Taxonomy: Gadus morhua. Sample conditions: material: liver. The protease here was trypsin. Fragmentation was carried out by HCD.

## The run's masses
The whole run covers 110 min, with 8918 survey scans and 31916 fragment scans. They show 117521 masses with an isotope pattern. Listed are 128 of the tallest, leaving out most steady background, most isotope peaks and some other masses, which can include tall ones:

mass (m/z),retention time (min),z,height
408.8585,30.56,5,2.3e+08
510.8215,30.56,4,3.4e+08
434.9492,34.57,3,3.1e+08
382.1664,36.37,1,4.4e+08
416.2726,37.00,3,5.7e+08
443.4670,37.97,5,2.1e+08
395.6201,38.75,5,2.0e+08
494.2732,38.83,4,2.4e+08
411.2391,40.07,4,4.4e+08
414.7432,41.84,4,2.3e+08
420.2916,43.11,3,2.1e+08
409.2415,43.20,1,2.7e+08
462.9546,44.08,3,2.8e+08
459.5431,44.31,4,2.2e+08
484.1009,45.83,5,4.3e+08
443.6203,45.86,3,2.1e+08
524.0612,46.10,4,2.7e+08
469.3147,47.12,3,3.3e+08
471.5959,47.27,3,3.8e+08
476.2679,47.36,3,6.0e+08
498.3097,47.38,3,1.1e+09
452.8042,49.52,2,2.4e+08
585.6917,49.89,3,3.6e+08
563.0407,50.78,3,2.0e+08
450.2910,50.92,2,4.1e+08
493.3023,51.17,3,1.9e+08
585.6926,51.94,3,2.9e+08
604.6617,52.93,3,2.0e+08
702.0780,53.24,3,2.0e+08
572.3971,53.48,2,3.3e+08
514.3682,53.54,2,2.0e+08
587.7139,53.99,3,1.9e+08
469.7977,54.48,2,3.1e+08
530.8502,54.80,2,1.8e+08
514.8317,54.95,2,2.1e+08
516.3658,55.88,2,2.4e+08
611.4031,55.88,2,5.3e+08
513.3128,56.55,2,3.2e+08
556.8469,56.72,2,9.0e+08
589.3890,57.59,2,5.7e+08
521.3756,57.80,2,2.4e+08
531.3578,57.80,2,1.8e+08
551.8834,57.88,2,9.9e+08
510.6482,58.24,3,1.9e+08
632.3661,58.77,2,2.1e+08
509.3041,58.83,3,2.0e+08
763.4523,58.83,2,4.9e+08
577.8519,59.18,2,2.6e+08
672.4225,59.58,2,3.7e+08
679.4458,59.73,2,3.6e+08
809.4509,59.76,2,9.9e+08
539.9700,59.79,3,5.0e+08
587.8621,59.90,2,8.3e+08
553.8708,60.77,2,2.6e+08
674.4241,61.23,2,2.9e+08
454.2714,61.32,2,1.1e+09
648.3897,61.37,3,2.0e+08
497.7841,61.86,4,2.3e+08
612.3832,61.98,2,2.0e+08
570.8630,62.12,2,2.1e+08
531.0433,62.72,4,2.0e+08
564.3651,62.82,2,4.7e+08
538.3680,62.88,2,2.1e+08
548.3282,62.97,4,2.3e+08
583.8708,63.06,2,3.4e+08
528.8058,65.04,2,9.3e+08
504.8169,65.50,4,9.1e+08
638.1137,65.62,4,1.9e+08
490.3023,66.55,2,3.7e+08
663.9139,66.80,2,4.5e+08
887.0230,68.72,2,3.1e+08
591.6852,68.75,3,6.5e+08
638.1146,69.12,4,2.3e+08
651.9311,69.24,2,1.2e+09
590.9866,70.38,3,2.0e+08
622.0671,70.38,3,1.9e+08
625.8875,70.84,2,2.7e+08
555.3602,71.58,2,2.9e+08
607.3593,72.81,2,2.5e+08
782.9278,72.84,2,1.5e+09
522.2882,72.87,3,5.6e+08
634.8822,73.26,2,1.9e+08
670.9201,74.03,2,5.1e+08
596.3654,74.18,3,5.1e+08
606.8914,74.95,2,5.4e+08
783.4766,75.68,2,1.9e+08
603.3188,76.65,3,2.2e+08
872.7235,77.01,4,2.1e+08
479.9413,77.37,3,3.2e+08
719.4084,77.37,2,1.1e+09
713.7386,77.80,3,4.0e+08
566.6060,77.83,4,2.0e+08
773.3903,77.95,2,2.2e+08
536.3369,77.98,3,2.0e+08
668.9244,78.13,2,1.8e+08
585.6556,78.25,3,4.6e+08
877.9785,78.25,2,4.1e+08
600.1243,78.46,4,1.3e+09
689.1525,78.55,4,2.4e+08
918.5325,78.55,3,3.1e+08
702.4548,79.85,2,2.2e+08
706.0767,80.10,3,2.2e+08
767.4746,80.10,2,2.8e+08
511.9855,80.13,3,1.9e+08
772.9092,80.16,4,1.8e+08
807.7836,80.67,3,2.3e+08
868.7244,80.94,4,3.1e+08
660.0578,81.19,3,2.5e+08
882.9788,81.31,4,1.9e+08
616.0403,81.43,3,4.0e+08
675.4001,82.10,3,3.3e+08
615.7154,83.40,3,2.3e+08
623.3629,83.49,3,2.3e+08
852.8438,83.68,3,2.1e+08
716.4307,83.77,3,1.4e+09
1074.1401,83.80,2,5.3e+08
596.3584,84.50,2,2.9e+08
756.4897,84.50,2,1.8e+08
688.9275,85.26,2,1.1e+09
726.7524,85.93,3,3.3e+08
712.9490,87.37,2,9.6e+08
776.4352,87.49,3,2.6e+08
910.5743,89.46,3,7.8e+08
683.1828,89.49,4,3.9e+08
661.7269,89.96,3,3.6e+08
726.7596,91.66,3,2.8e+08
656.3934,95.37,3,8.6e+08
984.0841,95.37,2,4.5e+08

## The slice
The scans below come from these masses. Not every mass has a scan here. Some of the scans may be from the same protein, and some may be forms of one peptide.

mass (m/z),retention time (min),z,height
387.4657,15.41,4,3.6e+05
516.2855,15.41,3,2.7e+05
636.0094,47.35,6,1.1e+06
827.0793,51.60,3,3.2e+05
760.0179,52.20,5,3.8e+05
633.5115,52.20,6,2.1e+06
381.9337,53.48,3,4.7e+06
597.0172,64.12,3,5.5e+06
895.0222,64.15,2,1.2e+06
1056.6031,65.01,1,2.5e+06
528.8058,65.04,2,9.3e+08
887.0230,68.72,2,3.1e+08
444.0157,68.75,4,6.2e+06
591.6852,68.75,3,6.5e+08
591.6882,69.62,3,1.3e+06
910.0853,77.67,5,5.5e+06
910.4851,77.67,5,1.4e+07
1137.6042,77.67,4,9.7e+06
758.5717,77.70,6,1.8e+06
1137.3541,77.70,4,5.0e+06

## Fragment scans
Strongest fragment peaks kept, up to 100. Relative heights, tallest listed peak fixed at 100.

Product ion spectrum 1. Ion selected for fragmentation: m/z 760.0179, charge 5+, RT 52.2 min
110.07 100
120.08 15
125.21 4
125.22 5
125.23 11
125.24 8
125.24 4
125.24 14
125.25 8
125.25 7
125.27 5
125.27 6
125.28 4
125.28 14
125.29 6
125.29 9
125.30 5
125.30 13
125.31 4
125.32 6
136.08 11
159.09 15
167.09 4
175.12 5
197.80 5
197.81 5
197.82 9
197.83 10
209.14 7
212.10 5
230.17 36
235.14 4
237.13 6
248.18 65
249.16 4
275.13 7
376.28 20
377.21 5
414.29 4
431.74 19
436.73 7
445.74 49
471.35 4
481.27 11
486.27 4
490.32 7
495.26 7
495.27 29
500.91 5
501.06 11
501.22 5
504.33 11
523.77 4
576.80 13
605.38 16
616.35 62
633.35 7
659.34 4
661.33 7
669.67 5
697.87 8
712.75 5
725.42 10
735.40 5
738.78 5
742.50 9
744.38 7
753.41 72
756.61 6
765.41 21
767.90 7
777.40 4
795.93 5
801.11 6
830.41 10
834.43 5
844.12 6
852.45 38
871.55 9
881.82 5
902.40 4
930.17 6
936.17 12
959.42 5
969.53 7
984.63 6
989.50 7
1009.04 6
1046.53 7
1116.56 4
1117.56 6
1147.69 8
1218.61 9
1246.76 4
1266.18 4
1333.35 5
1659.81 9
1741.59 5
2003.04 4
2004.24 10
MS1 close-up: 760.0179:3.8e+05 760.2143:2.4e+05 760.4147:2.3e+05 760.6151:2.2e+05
Fragment annotation:
H immonium 110.07
Y immonium 136.08
int(HV-CO) 209.14
int(PN) 212.10
tag ion 230.17
int(HV) 237.13
int(HH) 275.13
y1 376.28
b5^2+ 377.21
b2 414.29
b6-H2O^2+ 436.73
b6^2+ 445.74
int(LK[TMT6plex]) 471.35
b7-H2O^2+ 486.27
y6^2+ 495.26
b7^2+ 495.27
y2 504.33
y7^2+ 523.77
b8^2+ 576.80
y3 605.38
b4 616.35
b9^2+ 633.35
y10^2+ 659.34
b10^2+ 697.87
b15^3+ 712.75
a5 725.42
b5-H2O 735.40
b5 753.41
y4 765.41
b12-H2O^2+ 767.90
y18^3+ 801.11
y13^2+ 830.41
y5-H2O 834.43
y19^3+ 844.12
y5 852.45
y20^3+ 881.82
y6 989.50
y14^2+ 1009.04
y7 1046.53
y8 1117.56
y9 1218.61
y13 1659.81
Best hit: [TMT6plex]-ALSDHHVYLEGTLLK[TMT6plex]PNMVTAGHSC[Carbamidomethyl]TQK[TMT6plex] selected as M+1
Assignment confidence: 90%
Source protein: Fructose-bisphosphate aldolase (aldob, A0A8C5BGC0)

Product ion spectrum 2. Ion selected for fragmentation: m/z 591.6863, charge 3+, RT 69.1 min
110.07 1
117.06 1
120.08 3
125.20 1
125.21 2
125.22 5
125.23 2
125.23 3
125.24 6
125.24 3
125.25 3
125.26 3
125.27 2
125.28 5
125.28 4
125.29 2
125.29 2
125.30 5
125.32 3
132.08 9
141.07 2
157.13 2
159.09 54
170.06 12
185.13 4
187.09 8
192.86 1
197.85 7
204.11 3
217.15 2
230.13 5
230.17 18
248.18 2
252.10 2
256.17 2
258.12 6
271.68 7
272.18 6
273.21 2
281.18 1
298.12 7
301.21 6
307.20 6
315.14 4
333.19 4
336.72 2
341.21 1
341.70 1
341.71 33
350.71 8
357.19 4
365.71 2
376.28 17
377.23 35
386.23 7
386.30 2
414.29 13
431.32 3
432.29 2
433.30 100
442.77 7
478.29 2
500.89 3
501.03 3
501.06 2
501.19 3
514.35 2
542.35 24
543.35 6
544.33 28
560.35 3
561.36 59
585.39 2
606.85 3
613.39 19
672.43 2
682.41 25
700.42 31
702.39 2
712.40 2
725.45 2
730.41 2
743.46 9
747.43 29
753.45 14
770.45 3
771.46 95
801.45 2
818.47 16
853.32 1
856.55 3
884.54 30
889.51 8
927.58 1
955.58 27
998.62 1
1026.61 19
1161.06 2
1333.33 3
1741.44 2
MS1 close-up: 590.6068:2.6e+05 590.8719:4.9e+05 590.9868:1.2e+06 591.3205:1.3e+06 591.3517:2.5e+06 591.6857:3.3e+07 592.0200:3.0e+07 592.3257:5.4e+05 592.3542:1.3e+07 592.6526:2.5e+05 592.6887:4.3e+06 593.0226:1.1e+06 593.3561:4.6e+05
Fragment annotation:
int(AL-CO) 157.13
W immonium 159.09
int(AL) 185.13
y2^2+ 217.15
int(AW-CO) 230.13
tag ion 230.17
int(ALA) 256.17
int(AW) 258.12
a1 273.21
y3^2+ 281.18
b1 301.21
int(WQ) 315.14
y4-NH3^2+ 365.71
y1 376.28
a2 386.30
b2 414.29
y2 433.30
a3 514.35
b3 542.35
y3-H2O 543.35
y3-NH3 544.33
y3 561.36
a4 585.39
b4 613.39
a5 672.43
b5-H2O 682.41
b5 700.42
y4-NH3 730.41
a6 743.46
y4 747.43
b6-H2O 753.45
b6 771.46
y5-NH3 801.45
y5 818.47
a7 856.55
b7 884.54
y6 889.51
a8 927.58
b8 955.58
a9 998.62
b9 1026.61
Best hit: [TMT6plex]-ALQASALAAWQGK[TMT6plex]
Assignment confidence: 99%
Source protein: Fructose-bisphosphate aldolase (aldob, A0A8C5BGC0)

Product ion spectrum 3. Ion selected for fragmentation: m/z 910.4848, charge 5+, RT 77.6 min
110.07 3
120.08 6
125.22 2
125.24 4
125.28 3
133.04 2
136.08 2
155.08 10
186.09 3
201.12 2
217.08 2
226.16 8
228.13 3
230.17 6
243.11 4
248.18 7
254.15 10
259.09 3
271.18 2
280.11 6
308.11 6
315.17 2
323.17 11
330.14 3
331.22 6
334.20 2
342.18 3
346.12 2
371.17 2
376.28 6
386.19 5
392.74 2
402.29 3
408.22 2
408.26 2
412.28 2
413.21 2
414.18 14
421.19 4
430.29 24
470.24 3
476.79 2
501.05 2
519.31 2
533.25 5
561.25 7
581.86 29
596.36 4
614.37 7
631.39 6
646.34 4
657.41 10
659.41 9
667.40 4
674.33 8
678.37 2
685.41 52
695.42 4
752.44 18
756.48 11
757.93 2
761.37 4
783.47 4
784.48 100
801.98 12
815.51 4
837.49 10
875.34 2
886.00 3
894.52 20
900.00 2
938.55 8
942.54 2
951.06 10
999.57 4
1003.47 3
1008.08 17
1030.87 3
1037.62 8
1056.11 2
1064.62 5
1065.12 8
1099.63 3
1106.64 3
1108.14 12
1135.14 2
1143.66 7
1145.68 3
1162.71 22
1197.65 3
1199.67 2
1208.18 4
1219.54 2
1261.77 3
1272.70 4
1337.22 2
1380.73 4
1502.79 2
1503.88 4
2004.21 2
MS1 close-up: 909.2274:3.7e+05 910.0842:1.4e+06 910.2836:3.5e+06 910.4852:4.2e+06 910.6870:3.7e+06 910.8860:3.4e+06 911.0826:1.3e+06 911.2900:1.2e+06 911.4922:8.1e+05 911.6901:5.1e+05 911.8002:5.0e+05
Fragment annotation:
H immonium 110.07
F immonium 120.08
C(cam) immonium 133.04
int(PG) 155.08
int(GQ) 186.09
int(LS) 201.12
int(SE) 217.08
int(LN) 228.13
tag ion 230.17
int(NQ) 243.11
int(VPG) 254.15
int(EE) 259.09
int(C[Carbamidomethyl]F-CO) 280.11
int(C[Carbamidomethyl]F) 308.11
int(SLN) 315.17
int(SGGQ) 330.14
b1 331.22
int(NLN) 342.18
int(SEE) 346.12
y1 376.28
a2 402.29
y4^2+ 408.26
b2-H2O 412.28
int(NLNA) 413.21
int(PGVC[Carbamidomethyl]) 414.18
int(C[Carbamidomethyl]FL) 421.19
b2 430.29
y5^2+ 476.79
int(PGVC[Carbamidomethyl]F) 561.25
y7^2+ 581.86
b4-H2O 596.36
b4 614.37
y8^2+ 631.39
a5 657.41
y3 659.41
b5-H2O 667.40
int(PGVC[Carbamidomethyl]FL) 674.33
b5 685.41
y9^2+ 695.42
y10^2+ 752.44
a6 756.48
b6 784.48
y11^2+ 801.98
y4 815.51
y12^2+ 837.49
y13-NH3^2+ 886.00
y13^2+ 894.52
b8 938.55
y14-NH3^2+ 942.54
y14^2+ 951.06
y15-NH3^2+ 999.57
y15^2+ 1008.08
b9 1037.62
y16-NH3^2+ 1056.11
y16^2+ 1064.62
y16^2+ isotope 1065.12
y17-NH3^2+ 1099.63
y17^2+ 1108.14
y18-NH3^2+ 1135.14
y18^2+ 1143.66
y7-NH3 1145.68
y7 1162.71
b10 1197.65
y19-NH3^2+ 1199.67
y19^2+ 1208.18
y8 1261.77
y20^2+ 1272.70
y21^2+ 1337.22
y22^2+ 1380.73
y10 1503.88
Best hit: [TMT6plex]-TVPSAVPGVC[Carbamidomethyl]FLSGGQSEEEASLNLNAVNQVPLHRPWK[TMT6plex] selected as M+2
Assignment confidence: 95%
Source protein: Fructose-bisphosphate aldolase (aldob, A0A8C5BGC0)

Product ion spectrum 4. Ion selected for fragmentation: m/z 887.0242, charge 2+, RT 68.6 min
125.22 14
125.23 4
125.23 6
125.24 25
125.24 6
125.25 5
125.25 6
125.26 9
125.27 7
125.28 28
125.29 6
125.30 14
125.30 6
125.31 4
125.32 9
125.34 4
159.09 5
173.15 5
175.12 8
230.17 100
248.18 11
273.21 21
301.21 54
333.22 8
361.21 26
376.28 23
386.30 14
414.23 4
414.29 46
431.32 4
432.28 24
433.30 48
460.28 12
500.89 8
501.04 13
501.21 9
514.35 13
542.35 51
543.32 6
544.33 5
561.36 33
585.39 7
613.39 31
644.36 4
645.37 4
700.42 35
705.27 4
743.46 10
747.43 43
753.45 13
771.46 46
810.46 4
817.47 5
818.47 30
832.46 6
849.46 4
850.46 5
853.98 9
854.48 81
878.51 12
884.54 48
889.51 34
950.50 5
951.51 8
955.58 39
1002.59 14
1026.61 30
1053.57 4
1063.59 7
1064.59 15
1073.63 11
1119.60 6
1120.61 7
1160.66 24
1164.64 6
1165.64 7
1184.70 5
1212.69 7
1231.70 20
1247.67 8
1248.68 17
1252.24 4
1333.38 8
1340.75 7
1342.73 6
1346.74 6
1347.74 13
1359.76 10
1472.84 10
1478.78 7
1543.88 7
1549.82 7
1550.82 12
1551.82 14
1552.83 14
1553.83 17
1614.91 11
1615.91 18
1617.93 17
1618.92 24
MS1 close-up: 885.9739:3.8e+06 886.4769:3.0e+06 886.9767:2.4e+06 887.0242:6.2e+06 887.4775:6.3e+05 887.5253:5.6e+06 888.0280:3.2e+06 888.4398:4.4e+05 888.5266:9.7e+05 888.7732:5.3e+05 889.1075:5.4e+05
Same neutral mass as scan 2, in a different charge state and at about the same time. The peaks in common include that scan's b8, b9, y1, y2, y3, y4, y5 and y6.
Fragment annotation:
W immonium 159.09
tag ion 230.17
a1 273.21
b1 301.21
y1 376.28
a2 386.30
b2 414.29
y2 433.30
a3 514.35
b3 542.35
y3-NH3 544.33
y3 561.36
a4 585.39
b4 613.39
b5 700.42
a6 743.46
y4 747.43
b6-H2O 753.45
b6 771.46
y5 818.47
precursor-NH3^2+ 878.51
b7 884.54
y6 889.51
b8 955.58
y7 1002.59
b9 1026.61
y8 1073.63
y9 1160.66
a10 1184.70
b10 1212.69
y10 1231.70
b11 1340.75
y11-NH3 1342.73
y11 1359.76
y12 1472.84
Best hit: [TMT6plex]-ALQASALAAWQGK[TMT6plex]
Assignment confidence: 99%
Source protein: Fructose-bisphosphate aldolase (aldob, A0A8C5BGC0)

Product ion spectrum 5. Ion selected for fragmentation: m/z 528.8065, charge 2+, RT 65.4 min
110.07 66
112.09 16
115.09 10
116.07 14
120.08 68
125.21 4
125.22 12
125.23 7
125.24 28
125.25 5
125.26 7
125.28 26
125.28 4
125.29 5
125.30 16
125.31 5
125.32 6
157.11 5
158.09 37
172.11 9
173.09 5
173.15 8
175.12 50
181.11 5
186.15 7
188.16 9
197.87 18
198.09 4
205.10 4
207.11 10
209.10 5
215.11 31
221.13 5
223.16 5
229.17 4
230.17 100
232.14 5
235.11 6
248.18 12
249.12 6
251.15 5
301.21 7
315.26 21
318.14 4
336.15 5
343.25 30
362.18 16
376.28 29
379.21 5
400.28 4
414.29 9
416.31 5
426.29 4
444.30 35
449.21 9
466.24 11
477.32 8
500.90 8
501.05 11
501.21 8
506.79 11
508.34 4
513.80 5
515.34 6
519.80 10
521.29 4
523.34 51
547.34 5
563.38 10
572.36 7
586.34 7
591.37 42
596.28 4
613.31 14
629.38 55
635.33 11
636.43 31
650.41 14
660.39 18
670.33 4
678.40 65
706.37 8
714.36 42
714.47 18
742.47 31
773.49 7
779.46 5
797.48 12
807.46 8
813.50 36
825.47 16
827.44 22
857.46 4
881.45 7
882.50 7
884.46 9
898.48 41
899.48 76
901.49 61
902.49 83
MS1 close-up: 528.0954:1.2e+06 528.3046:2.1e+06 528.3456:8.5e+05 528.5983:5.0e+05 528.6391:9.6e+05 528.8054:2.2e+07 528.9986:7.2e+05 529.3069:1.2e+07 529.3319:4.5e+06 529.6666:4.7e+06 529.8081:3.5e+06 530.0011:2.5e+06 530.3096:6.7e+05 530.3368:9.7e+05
Fragment annotation:
R-NH3 immonium 112.09
F immonium 120.08
y1-H2O 157.11
y1-NH3 158.09
y1 175.12
y2-NH3 215.11
tag ion 230.17
y2 232.14
a1 315.26
int(TFS-H2O) 318.14
int(TFS) 336.15
b1 343.25
y3-NH3 362.18
y3 379.21
a2 416.31
b2-H2O 426.29
b2 444.30
y4-NH3 449.21
y4 466.24
precursor-H2O^2+ 519.80
a3 563.38
b3 591.37
y5-NH3 596.28
y5 613.31
a4 650.41
b4-H2O 660.39
b4 678.40
y6 714.36
a5 797.48
b5-H2O 807.46
b5 825.47
b6 882.50
Best hit: [TMT6plex]-LTFSFGR
Assignment confidence: 99%
Source protein: Fructose-bisphosphate aldolase (aldob, A0A8C5BGC0)
Probably mixed in: [TMT6plex]-ALTGGIAHLFK[TMT6plex], charge 3, m/z 529.33; its peaks: y1 376.28, b2 414.29, b3 515.34, y2 523.34, b4 572.36, b5 629.38, y3 636.43, b6 742.47, y4 773.49, b7 813.50

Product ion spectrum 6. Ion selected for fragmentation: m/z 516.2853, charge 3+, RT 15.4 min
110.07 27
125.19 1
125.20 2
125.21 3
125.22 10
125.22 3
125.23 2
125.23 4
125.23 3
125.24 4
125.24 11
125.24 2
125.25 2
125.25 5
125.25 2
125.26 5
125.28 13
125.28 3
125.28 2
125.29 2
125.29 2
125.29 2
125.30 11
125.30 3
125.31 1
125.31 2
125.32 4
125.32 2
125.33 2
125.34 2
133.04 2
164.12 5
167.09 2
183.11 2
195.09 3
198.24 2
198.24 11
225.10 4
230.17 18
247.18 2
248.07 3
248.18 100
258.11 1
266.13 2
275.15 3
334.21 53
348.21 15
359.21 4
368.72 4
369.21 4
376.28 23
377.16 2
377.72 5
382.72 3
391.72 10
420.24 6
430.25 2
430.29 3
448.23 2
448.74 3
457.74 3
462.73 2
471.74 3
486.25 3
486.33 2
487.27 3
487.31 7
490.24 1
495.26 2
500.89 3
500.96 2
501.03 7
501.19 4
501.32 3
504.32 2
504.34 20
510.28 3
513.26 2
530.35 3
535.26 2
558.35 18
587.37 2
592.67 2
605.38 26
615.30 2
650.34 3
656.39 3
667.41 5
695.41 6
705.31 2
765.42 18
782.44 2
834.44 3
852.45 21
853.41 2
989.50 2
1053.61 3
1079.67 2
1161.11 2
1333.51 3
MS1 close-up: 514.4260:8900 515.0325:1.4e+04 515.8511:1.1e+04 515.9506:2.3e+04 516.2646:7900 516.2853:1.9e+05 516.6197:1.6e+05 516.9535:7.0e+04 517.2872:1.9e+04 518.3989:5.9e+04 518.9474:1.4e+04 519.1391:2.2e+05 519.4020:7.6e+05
Fragment annotation:
H immonium 110.07
C(cam) immonium 133.04
tag ion 230.17
int(AGH) 266.13
b5^2+ 348.21
y1 376.28
b6-H2O^2+ 382.72
b6^2+ 391.72
b2 430.29
b7-H2O^2+ 462.73
b7^2+ 471.74
y6-H2O^2+ 486.25
y2-H2O 486.33
y2-NH3 487.31
y6^2+ 495.26
b3 501.32
y2 504.34
precursor-H2O^3+ 510.28
b8-H2O^2+ 513.26
a4 530.35
b4 558.35
y3-H2O 587.37
y3 605.38
a5 667.41
b5 695.41
y4 765.42
b6 782.44
y5-H2O 834.44
y5 852.45
y6 989.50
Best hit: [TMT6plex]-VTAGHSC[Carbamidomethyl]TQK[TMT6plex]
Assignment confidence: 99%
Source protein: Fructose-bisphosphate aldolase (aldob, A0A8C5BGC0)

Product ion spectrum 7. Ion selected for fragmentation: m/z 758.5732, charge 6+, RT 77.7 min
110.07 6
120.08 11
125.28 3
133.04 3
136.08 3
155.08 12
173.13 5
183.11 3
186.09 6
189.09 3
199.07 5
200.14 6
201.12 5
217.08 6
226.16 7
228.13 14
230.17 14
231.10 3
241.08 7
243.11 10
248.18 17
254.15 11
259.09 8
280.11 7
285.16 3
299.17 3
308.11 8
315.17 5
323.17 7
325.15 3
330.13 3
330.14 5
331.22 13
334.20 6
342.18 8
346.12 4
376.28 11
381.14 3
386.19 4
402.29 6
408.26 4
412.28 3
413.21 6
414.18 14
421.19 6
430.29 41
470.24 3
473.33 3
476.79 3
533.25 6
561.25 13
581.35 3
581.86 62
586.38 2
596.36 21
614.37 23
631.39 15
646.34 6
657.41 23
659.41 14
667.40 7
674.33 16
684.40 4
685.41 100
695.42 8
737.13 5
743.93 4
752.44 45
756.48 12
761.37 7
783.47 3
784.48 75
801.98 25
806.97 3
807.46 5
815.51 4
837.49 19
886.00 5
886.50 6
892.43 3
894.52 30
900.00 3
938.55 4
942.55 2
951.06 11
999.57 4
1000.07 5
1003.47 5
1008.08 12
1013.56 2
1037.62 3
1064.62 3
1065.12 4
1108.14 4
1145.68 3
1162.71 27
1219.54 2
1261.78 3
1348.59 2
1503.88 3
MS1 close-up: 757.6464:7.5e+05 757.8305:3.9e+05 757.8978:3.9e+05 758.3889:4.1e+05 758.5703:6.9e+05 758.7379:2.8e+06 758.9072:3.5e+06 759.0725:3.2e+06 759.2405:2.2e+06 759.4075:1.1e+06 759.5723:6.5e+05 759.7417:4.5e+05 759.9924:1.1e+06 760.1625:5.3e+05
Fragment annotation:
H immonium 110.07
F immonium 120.08
C(cam) immonium 133.04
int(PG) 155.08
int(LS-CO) 173.13
int(LS-H2O) 183.11
int(GQ) 186.09
int(SE-CO) 189.09
int(SE-H2O) 199.07
int(LN-CO) 200.14
int(LS) 201.12
int(SE) 217.08
int(LN) 228.13
tag ion 230.17
int(EE-CO) 231.10
int(EE-H2O) 241.08
int(NQ) 243.11
int(VPG) 254.15
int(EE) 259.09
int(C[Carbamidomethyl]F-CO) 280.11
int(NAV) 285.16
int(LNA) 299.17
int(C[Carbamidomethyl]F) 308.11
int(SLN) 315.17
int(EEA) 330.13
int(SGGQ) 330.14
b1 331.22
int(NLN) 342.18
int(SEE) 346.12
y1 376.28
a2 402.29
y4^2+ 408.26
b2-H2O 412.28
int(NLNA) 413.21
int(PGVC[Carbamidomethyl]) 414.18
int(C[Carbamidomethyl]FL) 421.19
b2 430.29
y5^2+ 476.79
int(PGVC[Carbamidomethyl]F) 561.25
y7^2+ 581.86
a4 586.38
b4-H2O 596.36
b4 614.37
y8^2+ 631.39
a5 657.41
y3 659.41
b5-H2O 667.40
int(PGVC[Carbamidomethyl]FL) 674.33
b5 685.41
y9^2+ 695.42
y10-NH3^2+ 743.93
y10^2+ 752.44
a6 756.48
b6 784.48
y11^2+ 801.98
y4 815.51
y12^2+ 837.49
y13-NH3^2+ 886.00
y13-NH3^2+ isotope 886.50
y13^2+ 894.52
b8 938.55
y14-NH3^2+ 942.55
y14^2+ 951.06
y15-NH3^2+ 999.57
y15-NH3^2+ isotope 1000.07
y15^2+ 1008.08
b9 1037.62
y16^2+ 1064.62
y16^2+ isotope 1065.12
y17^2+ 1108.14
y7-NH3 1145.68
y7 1162.71
y8 1261.78
y10 1503.88
Best hit: [TMT6plex]-TVPSAVPGVC[Carbamidomethyl]FLSGGQSEEEASLNLNAVNQVPLHRPWK[TMT6plex]
Assignment confidence: 99%
Source protein: Fructose-bisphosphate aldolase (aldob, A0A8C5BGC0)

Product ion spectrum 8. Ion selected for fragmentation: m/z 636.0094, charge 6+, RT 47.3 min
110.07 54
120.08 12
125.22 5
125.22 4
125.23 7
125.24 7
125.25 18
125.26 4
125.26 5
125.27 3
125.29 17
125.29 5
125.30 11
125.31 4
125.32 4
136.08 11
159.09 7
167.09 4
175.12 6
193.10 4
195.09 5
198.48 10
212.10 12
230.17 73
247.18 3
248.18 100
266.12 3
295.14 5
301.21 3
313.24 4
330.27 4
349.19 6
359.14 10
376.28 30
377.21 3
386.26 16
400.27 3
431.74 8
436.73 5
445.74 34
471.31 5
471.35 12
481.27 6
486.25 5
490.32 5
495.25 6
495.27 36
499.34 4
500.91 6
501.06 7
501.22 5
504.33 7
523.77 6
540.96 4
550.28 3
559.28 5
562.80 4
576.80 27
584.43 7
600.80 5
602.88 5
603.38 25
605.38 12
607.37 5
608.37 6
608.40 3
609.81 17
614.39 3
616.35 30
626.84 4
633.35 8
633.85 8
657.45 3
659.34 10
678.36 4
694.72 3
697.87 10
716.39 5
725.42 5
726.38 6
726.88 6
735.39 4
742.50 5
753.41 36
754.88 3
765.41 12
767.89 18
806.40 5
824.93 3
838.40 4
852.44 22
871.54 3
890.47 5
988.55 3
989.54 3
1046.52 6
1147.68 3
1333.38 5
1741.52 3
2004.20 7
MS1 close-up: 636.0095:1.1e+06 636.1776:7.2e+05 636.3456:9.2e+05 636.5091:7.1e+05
Compared with scan 6, the neutral mass is about 2264.18 Da heavier. Shared peaks include scan 6's y1, y2, y3, y4, y5 and y6^2+.
Fragment annotation:
H immonium 110.07
Y immonium 136.08
int(GH-CO) 167.09
int(GH) 195.09
int(PN) 212.10
tag ion 230.17
int(AGH) 266.12
b1 301.21
int(PNM[Oxidation]) 359.14
y1 376.28
b5^2+ 377.21
b6-H2O^2+ 436.73
b6^2+ 445.74
int(LK[TMT6plex]) 471.35
y6-H2O^2+ 486.25
y6^2+ 495.25
b7^2+ 495.27
y2 504.33
y7^2+ 523.77
y8-H2O^2+ 550.28
y8^2+ 559.28
b8^2+ 576.80
int(LLK[TMT6plex]) 584.43
y9-H2O^2+ 600.80
y3 605.38
y9^2+ 609.81
b4 616.35
b9^2+ 633.35
b9^2+ isotope 633.85
y10^2+ 659.34
y14^3+ 678.36
b10^2+ 697.87
a5 725.42
b11^2+ 726.38
b11^2+ isotope 726.88
b5-H2O 735.39
b5 753.41
y4 765.41
b12-H2O^2+ 767.89
y13-CH4SO^2+ 806.40
y13^2+ 838.40
y5 852.44
b6 890.47
b7 989.54
y7 1046.52
Best hit: [TMT6plex]-ALSDHHVYLEGTLLK[TMT6plex]PNM[Oxidation]VTAGHSC[Carbamidomethyl]TQK[TMT6plex]
Assignment confidence: 99%
Source protein: Fructose-bisphosphate aldolase (aldob, A0A8C5BGC0)

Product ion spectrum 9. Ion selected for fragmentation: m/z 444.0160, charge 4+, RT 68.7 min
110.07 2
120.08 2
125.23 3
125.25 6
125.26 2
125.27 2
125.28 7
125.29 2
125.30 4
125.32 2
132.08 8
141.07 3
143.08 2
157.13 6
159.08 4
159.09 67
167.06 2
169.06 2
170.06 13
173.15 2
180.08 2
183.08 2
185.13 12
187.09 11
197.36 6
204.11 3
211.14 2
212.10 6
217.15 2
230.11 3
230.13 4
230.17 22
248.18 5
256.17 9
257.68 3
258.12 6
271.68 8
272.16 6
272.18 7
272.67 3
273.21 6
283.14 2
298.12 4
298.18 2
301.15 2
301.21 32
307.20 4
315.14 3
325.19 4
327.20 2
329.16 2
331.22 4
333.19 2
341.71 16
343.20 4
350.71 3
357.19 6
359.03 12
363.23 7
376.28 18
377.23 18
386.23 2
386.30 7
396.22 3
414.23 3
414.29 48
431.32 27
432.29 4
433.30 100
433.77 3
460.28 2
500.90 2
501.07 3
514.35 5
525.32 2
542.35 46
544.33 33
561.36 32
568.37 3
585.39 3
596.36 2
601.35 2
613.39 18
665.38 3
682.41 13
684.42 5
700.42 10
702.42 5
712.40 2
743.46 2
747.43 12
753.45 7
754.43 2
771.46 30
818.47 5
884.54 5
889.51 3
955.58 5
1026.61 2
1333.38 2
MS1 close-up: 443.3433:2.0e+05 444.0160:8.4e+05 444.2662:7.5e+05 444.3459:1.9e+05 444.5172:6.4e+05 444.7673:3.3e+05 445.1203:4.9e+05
The same neutral mass as scan 4, at another charge and at about the same time. Shared peaks include that scan's b8, b9, y1, y2, y3, y4, y5 and y6.
Fragment annotation:
int(AS-H2O) 141.07
int(AA) 143.08
int(AL-CO) 157.13
int(AS) 159.08
W immonium 159.09
int(AL) 185.13
int(ASA-H2O) 212.10
y2^2+ 217.15
int(ASA) 230.11
int(AW-CO) 230.13
tag ion 230.17
int(ALA) 256.17
int(AW) 258.12
int(SAL) 272.16
y3-NH3^2+ 272.67
a1 273.21
b1 301.21
int(WQ) 315.14
int(ALAA) 327.20
int(AAW) 329.16
int(ASAL) 343.20
y1 376.28
a2 386.30
b2 414.29
y2 433.30
a3 514.35
b3-NH3 525.32
b3 542.35
y3-NH3 544.33
y3 561.36
a4 585.39
b4-NH3 596.36
b4 613.39
b5-H2O 682.41
b5 700.42
a6 743.46
y4 747.43
b6-H2O 753.45
b6-NH3 754.43
b6 771.46
y5 818.47
b7 884.54
y6 889.51
b8 955.58
b9 1026.61
Best hit: [TMT6plex]-ALQASALAAWQGK[TMT6plex]
Assignment confidence: 99%
Source protein: Fructose-bisphosphate aldolase (aldob, A0A8C5BGC0)

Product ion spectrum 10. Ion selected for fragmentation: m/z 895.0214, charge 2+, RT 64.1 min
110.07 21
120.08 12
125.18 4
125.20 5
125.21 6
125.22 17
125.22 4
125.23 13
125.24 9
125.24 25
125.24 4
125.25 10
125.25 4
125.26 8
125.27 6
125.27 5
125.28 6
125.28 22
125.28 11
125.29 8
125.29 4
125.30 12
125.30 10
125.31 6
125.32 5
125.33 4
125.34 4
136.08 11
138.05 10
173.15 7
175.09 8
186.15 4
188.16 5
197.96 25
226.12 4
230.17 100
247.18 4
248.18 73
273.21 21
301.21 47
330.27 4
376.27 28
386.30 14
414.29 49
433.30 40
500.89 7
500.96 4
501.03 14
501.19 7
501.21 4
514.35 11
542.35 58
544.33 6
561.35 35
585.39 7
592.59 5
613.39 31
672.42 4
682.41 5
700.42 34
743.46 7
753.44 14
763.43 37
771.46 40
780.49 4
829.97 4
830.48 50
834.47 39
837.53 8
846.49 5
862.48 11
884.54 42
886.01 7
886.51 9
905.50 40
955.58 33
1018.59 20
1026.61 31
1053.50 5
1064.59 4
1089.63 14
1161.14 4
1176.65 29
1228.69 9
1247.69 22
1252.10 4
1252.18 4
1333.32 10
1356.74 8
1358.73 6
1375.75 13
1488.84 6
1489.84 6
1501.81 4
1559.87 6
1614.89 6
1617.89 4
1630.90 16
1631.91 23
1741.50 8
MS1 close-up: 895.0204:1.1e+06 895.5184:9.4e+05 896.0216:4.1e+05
Relative to scan 2, the neutral mass is about 15.99 Da heavier. Recurring here: scan 2's b5, b6, b7, b8, b9, y1, y2 and y3. Shifted by that mass: that scan's y4 to 763.43, y5 to 834.47, y6 to 905.50.
Fragment annotation:
tag ion 230.17
a1 273.21
b1 301.21
y1 376.27
a2 386.30
b2 414.29
y2 433.30
a3 514.35
b3 542.35
y3-NH3 544.33
y3 561.35
a4 585.39
b4 613.39
a5 672.42
b5-H2O 682.41
b5 700.42
a6 743.46
b6-H2O 753.44
y4 763.43
b6 771.46
y5 834.47
b7 884.54
precursor-H2O^2+ 886.01
precursor-NH3^2+ 886.51
y6 905.50
b8 955.58
y7 1018.59
b9 1026.61
y8 1089.63
y9 1176.65
b10 1228.69
y10 1247.69
b11 1356.74
y11-NH3 1358.73
y11 1375.75
y12 1488.84
y12 isotope 1489.84
Best hit: [TMT6plex]-ALQASALAAW[Oxidation]QGK[TMT6plex]
Assignment confidence: 90%
Source protein: Fructose-bisphosphate aldolase (aldob, A0A8C5BGC0)

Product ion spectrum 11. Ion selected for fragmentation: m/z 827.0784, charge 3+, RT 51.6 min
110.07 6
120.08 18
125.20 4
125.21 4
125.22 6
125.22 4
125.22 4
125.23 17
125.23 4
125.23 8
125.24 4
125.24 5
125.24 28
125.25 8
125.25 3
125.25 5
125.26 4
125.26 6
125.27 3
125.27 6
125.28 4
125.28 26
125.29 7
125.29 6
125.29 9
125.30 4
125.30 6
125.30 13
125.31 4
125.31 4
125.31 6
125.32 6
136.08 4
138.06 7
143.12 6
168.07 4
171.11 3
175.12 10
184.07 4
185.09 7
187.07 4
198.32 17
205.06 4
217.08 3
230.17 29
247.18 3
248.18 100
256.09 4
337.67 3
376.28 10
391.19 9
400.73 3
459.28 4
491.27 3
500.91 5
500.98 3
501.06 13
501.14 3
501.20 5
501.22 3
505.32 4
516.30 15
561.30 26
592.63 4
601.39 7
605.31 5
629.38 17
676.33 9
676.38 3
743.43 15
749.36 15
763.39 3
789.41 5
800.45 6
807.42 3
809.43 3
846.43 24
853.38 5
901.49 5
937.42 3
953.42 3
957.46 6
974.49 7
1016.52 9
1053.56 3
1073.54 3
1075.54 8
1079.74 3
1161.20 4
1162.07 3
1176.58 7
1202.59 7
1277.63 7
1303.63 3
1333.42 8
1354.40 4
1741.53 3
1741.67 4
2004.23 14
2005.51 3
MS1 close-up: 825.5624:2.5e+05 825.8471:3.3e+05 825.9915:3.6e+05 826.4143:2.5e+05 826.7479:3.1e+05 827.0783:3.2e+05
Fragment annotation:
y1 175.12
tag ion 230.17
y3 391.19
b3 459.28
b4 516.30
y5 561.30
a5 601.39
b5 629.38
y6 676.33
b6 743.43
y7 789.41
b7 800.45
y8 846.43
b8 901.49
y9-NH3 957.46
y9 974.49
b9 1016.52
b10 1073.54
y10 1075.54
y11 1176.58
b11 1202.59
y12 1277.63
b12 1303.63
Best hit: [TMT6plex]-GTAGLNGTDGETTTQGLDGLSER
Assignment confidence: 99%
Source protein: Fructose-bisphosphate aldolase (aldob, A0A8C5BGC0)

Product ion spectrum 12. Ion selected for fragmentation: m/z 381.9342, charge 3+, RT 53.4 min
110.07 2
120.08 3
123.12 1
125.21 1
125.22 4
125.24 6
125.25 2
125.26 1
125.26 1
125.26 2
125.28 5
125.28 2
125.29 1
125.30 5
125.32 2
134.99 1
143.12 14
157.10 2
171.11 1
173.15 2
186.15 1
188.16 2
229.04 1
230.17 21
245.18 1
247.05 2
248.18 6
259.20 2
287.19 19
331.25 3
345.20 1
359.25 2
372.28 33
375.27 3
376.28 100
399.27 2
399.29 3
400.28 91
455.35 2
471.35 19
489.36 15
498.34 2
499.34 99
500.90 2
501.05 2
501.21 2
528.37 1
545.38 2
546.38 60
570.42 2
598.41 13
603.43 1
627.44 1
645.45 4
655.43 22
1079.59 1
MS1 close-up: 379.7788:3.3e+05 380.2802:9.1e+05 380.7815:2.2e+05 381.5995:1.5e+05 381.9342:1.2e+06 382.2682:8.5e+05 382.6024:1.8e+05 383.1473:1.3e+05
Fragment annotation:
int(GI-CO) 143.12
int(VG) 157.10
int(GI) 171.11
tag ion 230.17
y2^2+ 245.18
a1 259.20
b1 287.19
y1-NH3 359.25
a2 372.28
y1 376.28
b2 400.28
a3 471.35
y2 489.36
b3 499.34
y3-H2O 528.37
y3 546.38
a4 570.42
b4 598.41
y4-H2O 627.44
y4 645.45
b5 655.43
Best hit: [TMT6plex]-GIVVGIK[TMT6plex]
Assignment confidence: 70%
Runners-up: [TMT6plex]-GLVVGIK[TMT6plex] (confidence 30%)
Source protein: Fructose-bisphosphate aldolase (aldob, A0A8C5BGC0)

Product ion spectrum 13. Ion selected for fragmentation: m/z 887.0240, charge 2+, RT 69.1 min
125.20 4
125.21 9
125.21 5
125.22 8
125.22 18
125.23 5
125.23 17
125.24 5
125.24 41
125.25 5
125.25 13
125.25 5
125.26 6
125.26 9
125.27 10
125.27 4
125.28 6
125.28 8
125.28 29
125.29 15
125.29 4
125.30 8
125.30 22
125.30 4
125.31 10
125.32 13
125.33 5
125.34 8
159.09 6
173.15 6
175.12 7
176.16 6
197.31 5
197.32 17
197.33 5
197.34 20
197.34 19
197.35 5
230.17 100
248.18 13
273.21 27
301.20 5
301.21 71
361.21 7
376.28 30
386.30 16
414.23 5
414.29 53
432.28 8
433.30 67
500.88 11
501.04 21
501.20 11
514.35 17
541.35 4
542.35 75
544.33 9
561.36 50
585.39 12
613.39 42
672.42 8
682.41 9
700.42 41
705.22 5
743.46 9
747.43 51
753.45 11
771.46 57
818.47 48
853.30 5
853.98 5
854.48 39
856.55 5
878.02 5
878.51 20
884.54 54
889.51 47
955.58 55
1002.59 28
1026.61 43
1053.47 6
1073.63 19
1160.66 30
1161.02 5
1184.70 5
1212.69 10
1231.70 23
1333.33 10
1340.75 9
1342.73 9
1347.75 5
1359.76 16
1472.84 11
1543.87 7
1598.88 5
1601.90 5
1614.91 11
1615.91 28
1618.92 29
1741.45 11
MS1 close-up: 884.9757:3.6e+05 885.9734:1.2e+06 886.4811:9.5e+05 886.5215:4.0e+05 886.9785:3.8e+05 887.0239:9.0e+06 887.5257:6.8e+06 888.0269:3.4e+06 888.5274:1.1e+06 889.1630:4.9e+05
The same precursor as scan 4. Recurring here: that scan's y5, y6, y7, y8, y9, y10, y11 and y12.
Fragment annotation:
W immonium 159.09
tag ion 230.17
a1 273.21
b1 301.21
y1 376.28
a2 386.30
b2 414.29
y2 433.30
a3 514.35
b3 542.35
y3-NH3 544.33
y3 561.36
a4 585.39
b4 613.39
a5 672.42
b5-H2O 682.41
b5 700.42
a6 743.46
y4 747.43
b6-H2O 753.45
b6 771.46
y5 818.47
a7 856.55
precursor-H2O^2+ 878.02
precursor-NH3^2+ 878.51
b7 884.54
y6 889.51
b8 955.58
y7 1002.59
b9 1026.61
y8 1073.63
y9 1160.66
a10 1184.70
b10 1212.69
y10 1231.70
b11 1340.75
y11-NH3 1342.73
y11 1359.76
y12 1472.84
Best hit: [TMT6plex]-ALQASALAAWQGK[TMT6plex]
Assignment confidence: 99%
Source protein: Fructose-bisphosphate aldolase (aldob, A0A8C5BGC0)

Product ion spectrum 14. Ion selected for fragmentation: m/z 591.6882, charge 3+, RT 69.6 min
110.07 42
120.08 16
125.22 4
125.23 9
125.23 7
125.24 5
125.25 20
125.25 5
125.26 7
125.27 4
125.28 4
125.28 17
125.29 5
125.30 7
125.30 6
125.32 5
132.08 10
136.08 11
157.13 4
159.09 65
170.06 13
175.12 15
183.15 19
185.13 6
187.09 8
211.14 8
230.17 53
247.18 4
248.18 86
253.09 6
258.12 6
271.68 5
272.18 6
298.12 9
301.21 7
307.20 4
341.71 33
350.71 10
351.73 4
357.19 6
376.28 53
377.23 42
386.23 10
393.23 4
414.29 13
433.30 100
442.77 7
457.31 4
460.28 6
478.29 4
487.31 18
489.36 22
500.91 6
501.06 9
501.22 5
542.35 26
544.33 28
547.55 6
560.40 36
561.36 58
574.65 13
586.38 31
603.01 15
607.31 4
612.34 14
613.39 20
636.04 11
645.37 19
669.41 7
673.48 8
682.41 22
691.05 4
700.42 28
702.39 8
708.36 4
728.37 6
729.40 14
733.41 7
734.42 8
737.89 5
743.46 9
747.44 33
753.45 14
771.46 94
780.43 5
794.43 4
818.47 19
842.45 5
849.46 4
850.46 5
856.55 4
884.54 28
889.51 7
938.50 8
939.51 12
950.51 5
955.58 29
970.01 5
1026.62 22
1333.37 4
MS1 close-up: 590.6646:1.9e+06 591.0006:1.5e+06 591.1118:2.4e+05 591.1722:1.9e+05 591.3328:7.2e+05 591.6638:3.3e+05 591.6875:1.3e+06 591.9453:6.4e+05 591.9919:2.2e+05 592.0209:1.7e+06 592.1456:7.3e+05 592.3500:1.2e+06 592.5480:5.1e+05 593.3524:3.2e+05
The same precursor as scan 2. The peaks in common include that scan's b8, b9, y1, y2, y3, y4, y5 and y6.
Fragment annotation:
int(AL-CO) 157.13
W immonium 159.09
int(AL) 185.13
tag ion 230.17
int(AW) 258.12
b1 301.21
y1 376.28
b2 414.29
y2 433.30
b3 542.35
y3-NH3 544.33
y3 561.36
b4 613.39
b5-H2O 682.41
b5 700.42
a6 743.46
y4 747.44
b6-H2O 753.45
b6 771.46
y5 818.47
a7 856.55
b7 884.54
y6 889.51
b8 955.58
b9 1026.62
Best hit: [TMT6plex]-ALQASALAAWQGK[TMT6plex]
Assignment confidence: 99%
Source protein: Fructose-bisphosphate aldolase (aldob, A0A8C5BGC0)
Probably mixed in: [TMT6plex]-M[Oxidation]VMTLTFGGIQATR, charge 3, m/z 590.99; its peaks: y1 175.12, b3 607.31, y6 645.37, y7 702.39, b4 708.36, y8 849.46, y9 950.51

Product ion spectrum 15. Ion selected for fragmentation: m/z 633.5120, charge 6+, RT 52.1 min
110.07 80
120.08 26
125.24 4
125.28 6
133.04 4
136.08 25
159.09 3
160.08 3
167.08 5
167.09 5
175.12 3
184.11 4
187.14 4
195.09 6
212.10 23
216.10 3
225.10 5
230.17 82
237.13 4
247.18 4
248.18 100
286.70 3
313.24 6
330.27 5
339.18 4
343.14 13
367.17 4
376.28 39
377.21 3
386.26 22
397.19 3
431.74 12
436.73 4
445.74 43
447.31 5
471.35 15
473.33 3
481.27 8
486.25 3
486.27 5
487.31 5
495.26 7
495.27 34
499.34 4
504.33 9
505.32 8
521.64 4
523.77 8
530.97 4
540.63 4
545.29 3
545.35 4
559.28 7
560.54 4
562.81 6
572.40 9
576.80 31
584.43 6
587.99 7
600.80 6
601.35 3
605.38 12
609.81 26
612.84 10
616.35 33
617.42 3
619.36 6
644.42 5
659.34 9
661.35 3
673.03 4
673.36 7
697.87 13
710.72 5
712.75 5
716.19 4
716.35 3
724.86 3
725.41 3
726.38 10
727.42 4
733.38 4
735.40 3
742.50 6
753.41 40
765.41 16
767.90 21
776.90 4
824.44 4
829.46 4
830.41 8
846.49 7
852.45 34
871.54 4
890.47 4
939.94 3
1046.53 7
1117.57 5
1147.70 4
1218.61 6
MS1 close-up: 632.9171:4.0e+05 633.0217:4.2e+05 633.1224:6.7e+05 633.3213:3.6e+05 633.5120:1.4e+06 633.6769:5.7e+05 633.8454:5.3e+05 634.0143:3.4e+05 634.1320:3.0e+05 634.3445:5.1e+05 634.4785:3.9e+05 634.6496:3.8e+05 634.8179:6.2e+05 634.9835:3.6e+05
Fragment annotation:
H immonium 110.07
C(cam) immonium 133.04
Y immonium 136.08
int(GH-CO) 167.09
int(PN-CO) 184.11
int(GH) 195.09
int(PN) 212.10
int(HS) 225.10
tag ion 230.17
int(HV) 237.13
int(PNM) 343.14
int(TAGH) 367.17
y1 376.28
b5^2+ 377.21
b6-H2O^2+ 436.73
b6^2+ 445.74
int(LK[TMT6plex]) 471.35
a3 473.33
y6-H2O^2+ 486.25
b7-H2O^2+ 486.27
y2-NH3 487.31
y6^2+ 495.26
b7^2+ 495.27
y2 504.33
y7^2+ 523.77
y8^2+ 559.28
b8^2+ 576.80
int(LLK[TMT6plex]) 584.43
y9-H2O^2+ 600.80
y3 605.38
y9^2+ 609.81
b4 616.35
y10^2+ 659.34
y14^3+ 673.03
y14^3+ isotope 673.36
b10^2+ 697.87
y15^3+ 710.72
b15^3+ 712.75
y11-NH3^2+ 716.35
y11^2+ 724.86
a5 725.41
b11^2+ 726.38
b5-H2O 735.40
b5 753.41
y4 765.41
b12-H2O^2+ 767.90
b12^2+ 776.90
b13-H2O^2+ 824.44
y13^2+ 830.41
y5 852.45
b6 890.47
y7 1046.53
y8 1117.57
y9 1218.61
Best hit: [TMT6plex]-ALSDHHVYLEGTLLK[TMT6plex]PNMVTAGHSC[Carbamidomethyl]TQK[TMT6plex] selected as M+1
Assignment confidence: 99%
Source protein: Fructose-bisphosphate aldolase (aldob, A0A8C5BGC0)

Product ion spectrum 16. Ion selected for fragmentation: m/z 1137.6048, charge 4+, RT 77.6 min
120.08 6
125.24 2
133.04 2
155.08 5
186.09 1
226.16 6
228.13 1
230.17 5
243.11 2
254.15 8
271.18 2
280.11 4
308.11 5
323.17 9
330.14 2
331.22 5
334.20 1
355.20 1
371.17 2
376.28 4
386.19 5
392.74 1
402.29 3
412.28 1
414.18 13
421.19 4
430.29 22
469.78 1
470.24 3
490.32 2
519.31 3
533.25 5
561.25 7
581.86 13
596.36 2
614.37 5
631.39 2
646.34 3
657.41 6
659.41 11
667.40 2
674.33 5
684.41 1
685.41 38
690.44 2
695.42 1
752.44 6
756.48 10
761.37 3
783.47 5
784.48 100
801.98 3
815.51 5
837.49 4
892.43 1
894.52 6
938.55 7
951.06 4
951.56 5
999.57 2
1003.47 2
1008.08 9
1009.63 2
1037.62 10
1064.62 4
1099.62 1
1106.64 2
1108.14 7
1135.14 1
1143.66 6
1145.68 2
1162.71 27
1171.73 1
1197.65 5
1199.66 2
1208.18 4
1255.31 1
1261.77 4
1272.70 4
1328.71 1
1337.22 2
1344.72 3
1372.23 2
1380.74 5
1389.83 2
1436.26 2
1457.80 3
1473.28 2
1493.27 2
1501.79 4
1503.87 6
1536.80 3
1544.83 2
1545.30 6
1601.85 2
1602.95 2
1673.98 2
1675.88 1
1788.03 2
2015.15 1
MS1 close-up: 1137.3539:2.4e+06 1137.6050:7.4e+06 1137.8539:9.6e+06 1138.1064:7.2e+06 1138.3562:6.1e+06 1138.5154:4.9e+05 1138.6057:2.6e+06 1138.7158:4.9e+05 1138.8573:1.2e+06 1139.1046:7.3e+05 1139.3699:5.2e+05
Fragment annotation:
F immonium 120.08
C(cam) immonium 133.04
int(PG) 155.08
int(GQ) 186.09
int(LN) 228.13
tag ion 230.17
int(NQ) 243.11
int(VPG) 254.15
int(C[Carbamidomethyl]F-CO) 280.11
int(C[Carbamidomethyl]F) 308.11
int(SGGQ) 330.14
b1 331.22
int(VPSA) 355.20
y1 376.28
a2 402.29
b2-H2O 412.28
int(PGVC[Carbamidomethyl]) 414.18
int(C[Carbamidomethyl]FL) 421.19
b2 430.29
int(PGVC[Carbamidomethyl]F) 561.25
y7^2+ 581.86
b4-H2O 596.36
b4 614.37
y8^2+ 631.39
a5 657.41
y3 659.41
b5-H2O 667.40
int(PGVC[Carbamidomethyl]FL) 674.33
b5 685.41
y9^2+ 695.42
y10^2+ 752.44
a6 756.48
b6 784.48
y11^2+ 801.98
y4 815.51
y12^2+ 837.49
y13^2+ 894.52
b8 938.55
y14^2+ 951.06
y14^2+ isotope 951.56
y15-NH3^2+ 999.57
y15^2+ 1008.08
a9 1009.63
b9 1037.62
y16^2+ 1064.62
y17-NH3^2+ 1099.62
y17^2+ 1108.14
y18-NH3^2+ 1135.14
y18^2+ 1143.66
y7-NH3 1145.68
y7 1162.71
b10 1197.65
y19-NH3^2+ 1199.66
y19^2+ 1208.18
y8 1261.77
y20^2+ 1272.70
y21-NH3^2+ 1328.71
y21^2+ 1337.22
b11 1344.72
y22-NH3^2+ 1372.23
y22^2+ 1380.74
y9 1389.83
y23-NH3^2+ 1436.26
b12 1457.80
y24^2+ 1473.28
y25-NH3^2+ 1493.27
y25^2+ 1501.79
y10 1503.87
y26-NH3^2+ 1536.80
b13 1544.83
y26^2+ 1545.30
b14 1601.85
y11 1602.95
y12 1673.98
y13 1788.03
y15 2015.15
Best hit: [TMT6plex]-TVPSAVPGVC[Carbamidomethyl]FLSGGQSEEEASLNLNAVNQVPLHRPWK[TMT6plex] selected as M+1
Assignment confidence: 99%
Source protein: Fructose-bisphosphate aldolase (aldob, A0A8C5BGC0)

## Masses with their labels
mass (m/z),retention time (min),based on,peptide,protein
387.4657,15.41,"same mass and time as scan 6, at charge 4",[TMT6plex]-VTAGHSC[Carbamidomethyl]TQK[TMT6plex],aldob
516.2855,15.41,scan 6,[TMT6plex]-VTAGHSC[Carbamidomethyl]TQK[TMT6plex],aldob
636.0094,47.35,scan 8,[TMT6plex]-ALSDHHVYLEGTLLK[TMT6plex]PNM[Oxidation]VTAGHSC[Carbamidomethyl]TQK[TMT6plex],aldob
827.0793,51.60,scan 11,[TMT6plex]-GTAGLNGTDGETTTQGLDGLSER,aldob
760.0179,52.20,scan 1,[TMT6plex]-ALSDHHVYLEGTLLK[TMT6plex]PNMVTAGHSC[Carbamidomethyl]TQK[TMT6plex] selected as M+1,aldob
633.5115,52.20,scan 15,[TMT6plex]-ALSDHHVYLEGTLLK[TMT6plex]PNMVTAGHSC[Carbamidomethyl]TQK[TMT6plex] selected as M+1,aldob
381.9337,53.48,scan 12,[TMT6plex]-GIVVGIK[TMT6plex] (I or L uncertain),aldob
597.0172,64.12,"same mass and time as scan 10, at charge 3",[TMT6plex]-ALQASALAAW[Oxidation]QGK[TMT6plex],aldob
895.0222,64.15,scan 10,[TMT6plex]-ALQASALAAW[Oxidation]QGK[TMT6plex],aldob
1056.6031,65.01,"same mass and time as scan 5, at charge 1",[TMT6plex]-LTFSFGR,aldob
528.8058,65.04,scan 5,[TMT6plex]-LTFSFGR,aldob
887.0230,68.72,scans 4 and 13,[TMT6plex]-ALQASALAAWQGK[TMT6plex],aldob
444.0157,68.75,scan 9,[TMT6plex]-ALQASALAAWQGK[TMT6plex],aldob
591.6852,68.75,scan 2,[TMT6plex]-ALQASALAAWQGK[TMT6plex],aldob
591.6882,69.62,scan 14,[TMT6plex]-ALQASALAAWQGK[TMT6plex],aldob
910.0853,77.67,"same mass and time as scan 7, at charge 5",[TMT6plex]-TVPSAVPGVC[Carbamidomethyl]FLSGGQSEEEASLNLNAVNQVPLHRPWK[TMT6plex],aldob
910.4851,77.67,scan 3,[TMT6plex]-TVPSAVPGVC[Carbamidomethyl]FLSGGQSEEEASLNLNAVNQVPLHRPWK[TMT6plex] selected as M+2,aldob
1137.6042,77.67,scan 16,[TMT6plex]-TVPSAVPGVC[Carbamidomethyl]FLSGGQSEEEASLNLNAVNQVPLHRPWK[TMT6plex] selected as M+1,aldob
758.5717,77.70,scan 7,[TMT6plex]-TVPSAVPGVC[Carbamidomethyl]FLSGGQSEEEASLNLNAVNQVPLHRPWK[TMT6plex],aldob
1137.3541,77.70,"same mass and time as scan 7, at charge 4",[TMT6plex]-TVPSAVPGVC[Carbamidomethyl]FLSGGQSEEEASLNLNAVNQVPLHRPWK[TMT6plex],aldob

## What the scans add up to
- Scans 1, 2, 3, 4, 5, 6, 7, 8, 9, 10, 11, 12, 13, 14, 15 and 16: 7 peptides of Fructose-bisphosphate aldolase (aldob, A0A8C5BGC0). These scans cover residues 170-176, 180-202, 284-311 and 328-385 of its 432 residues.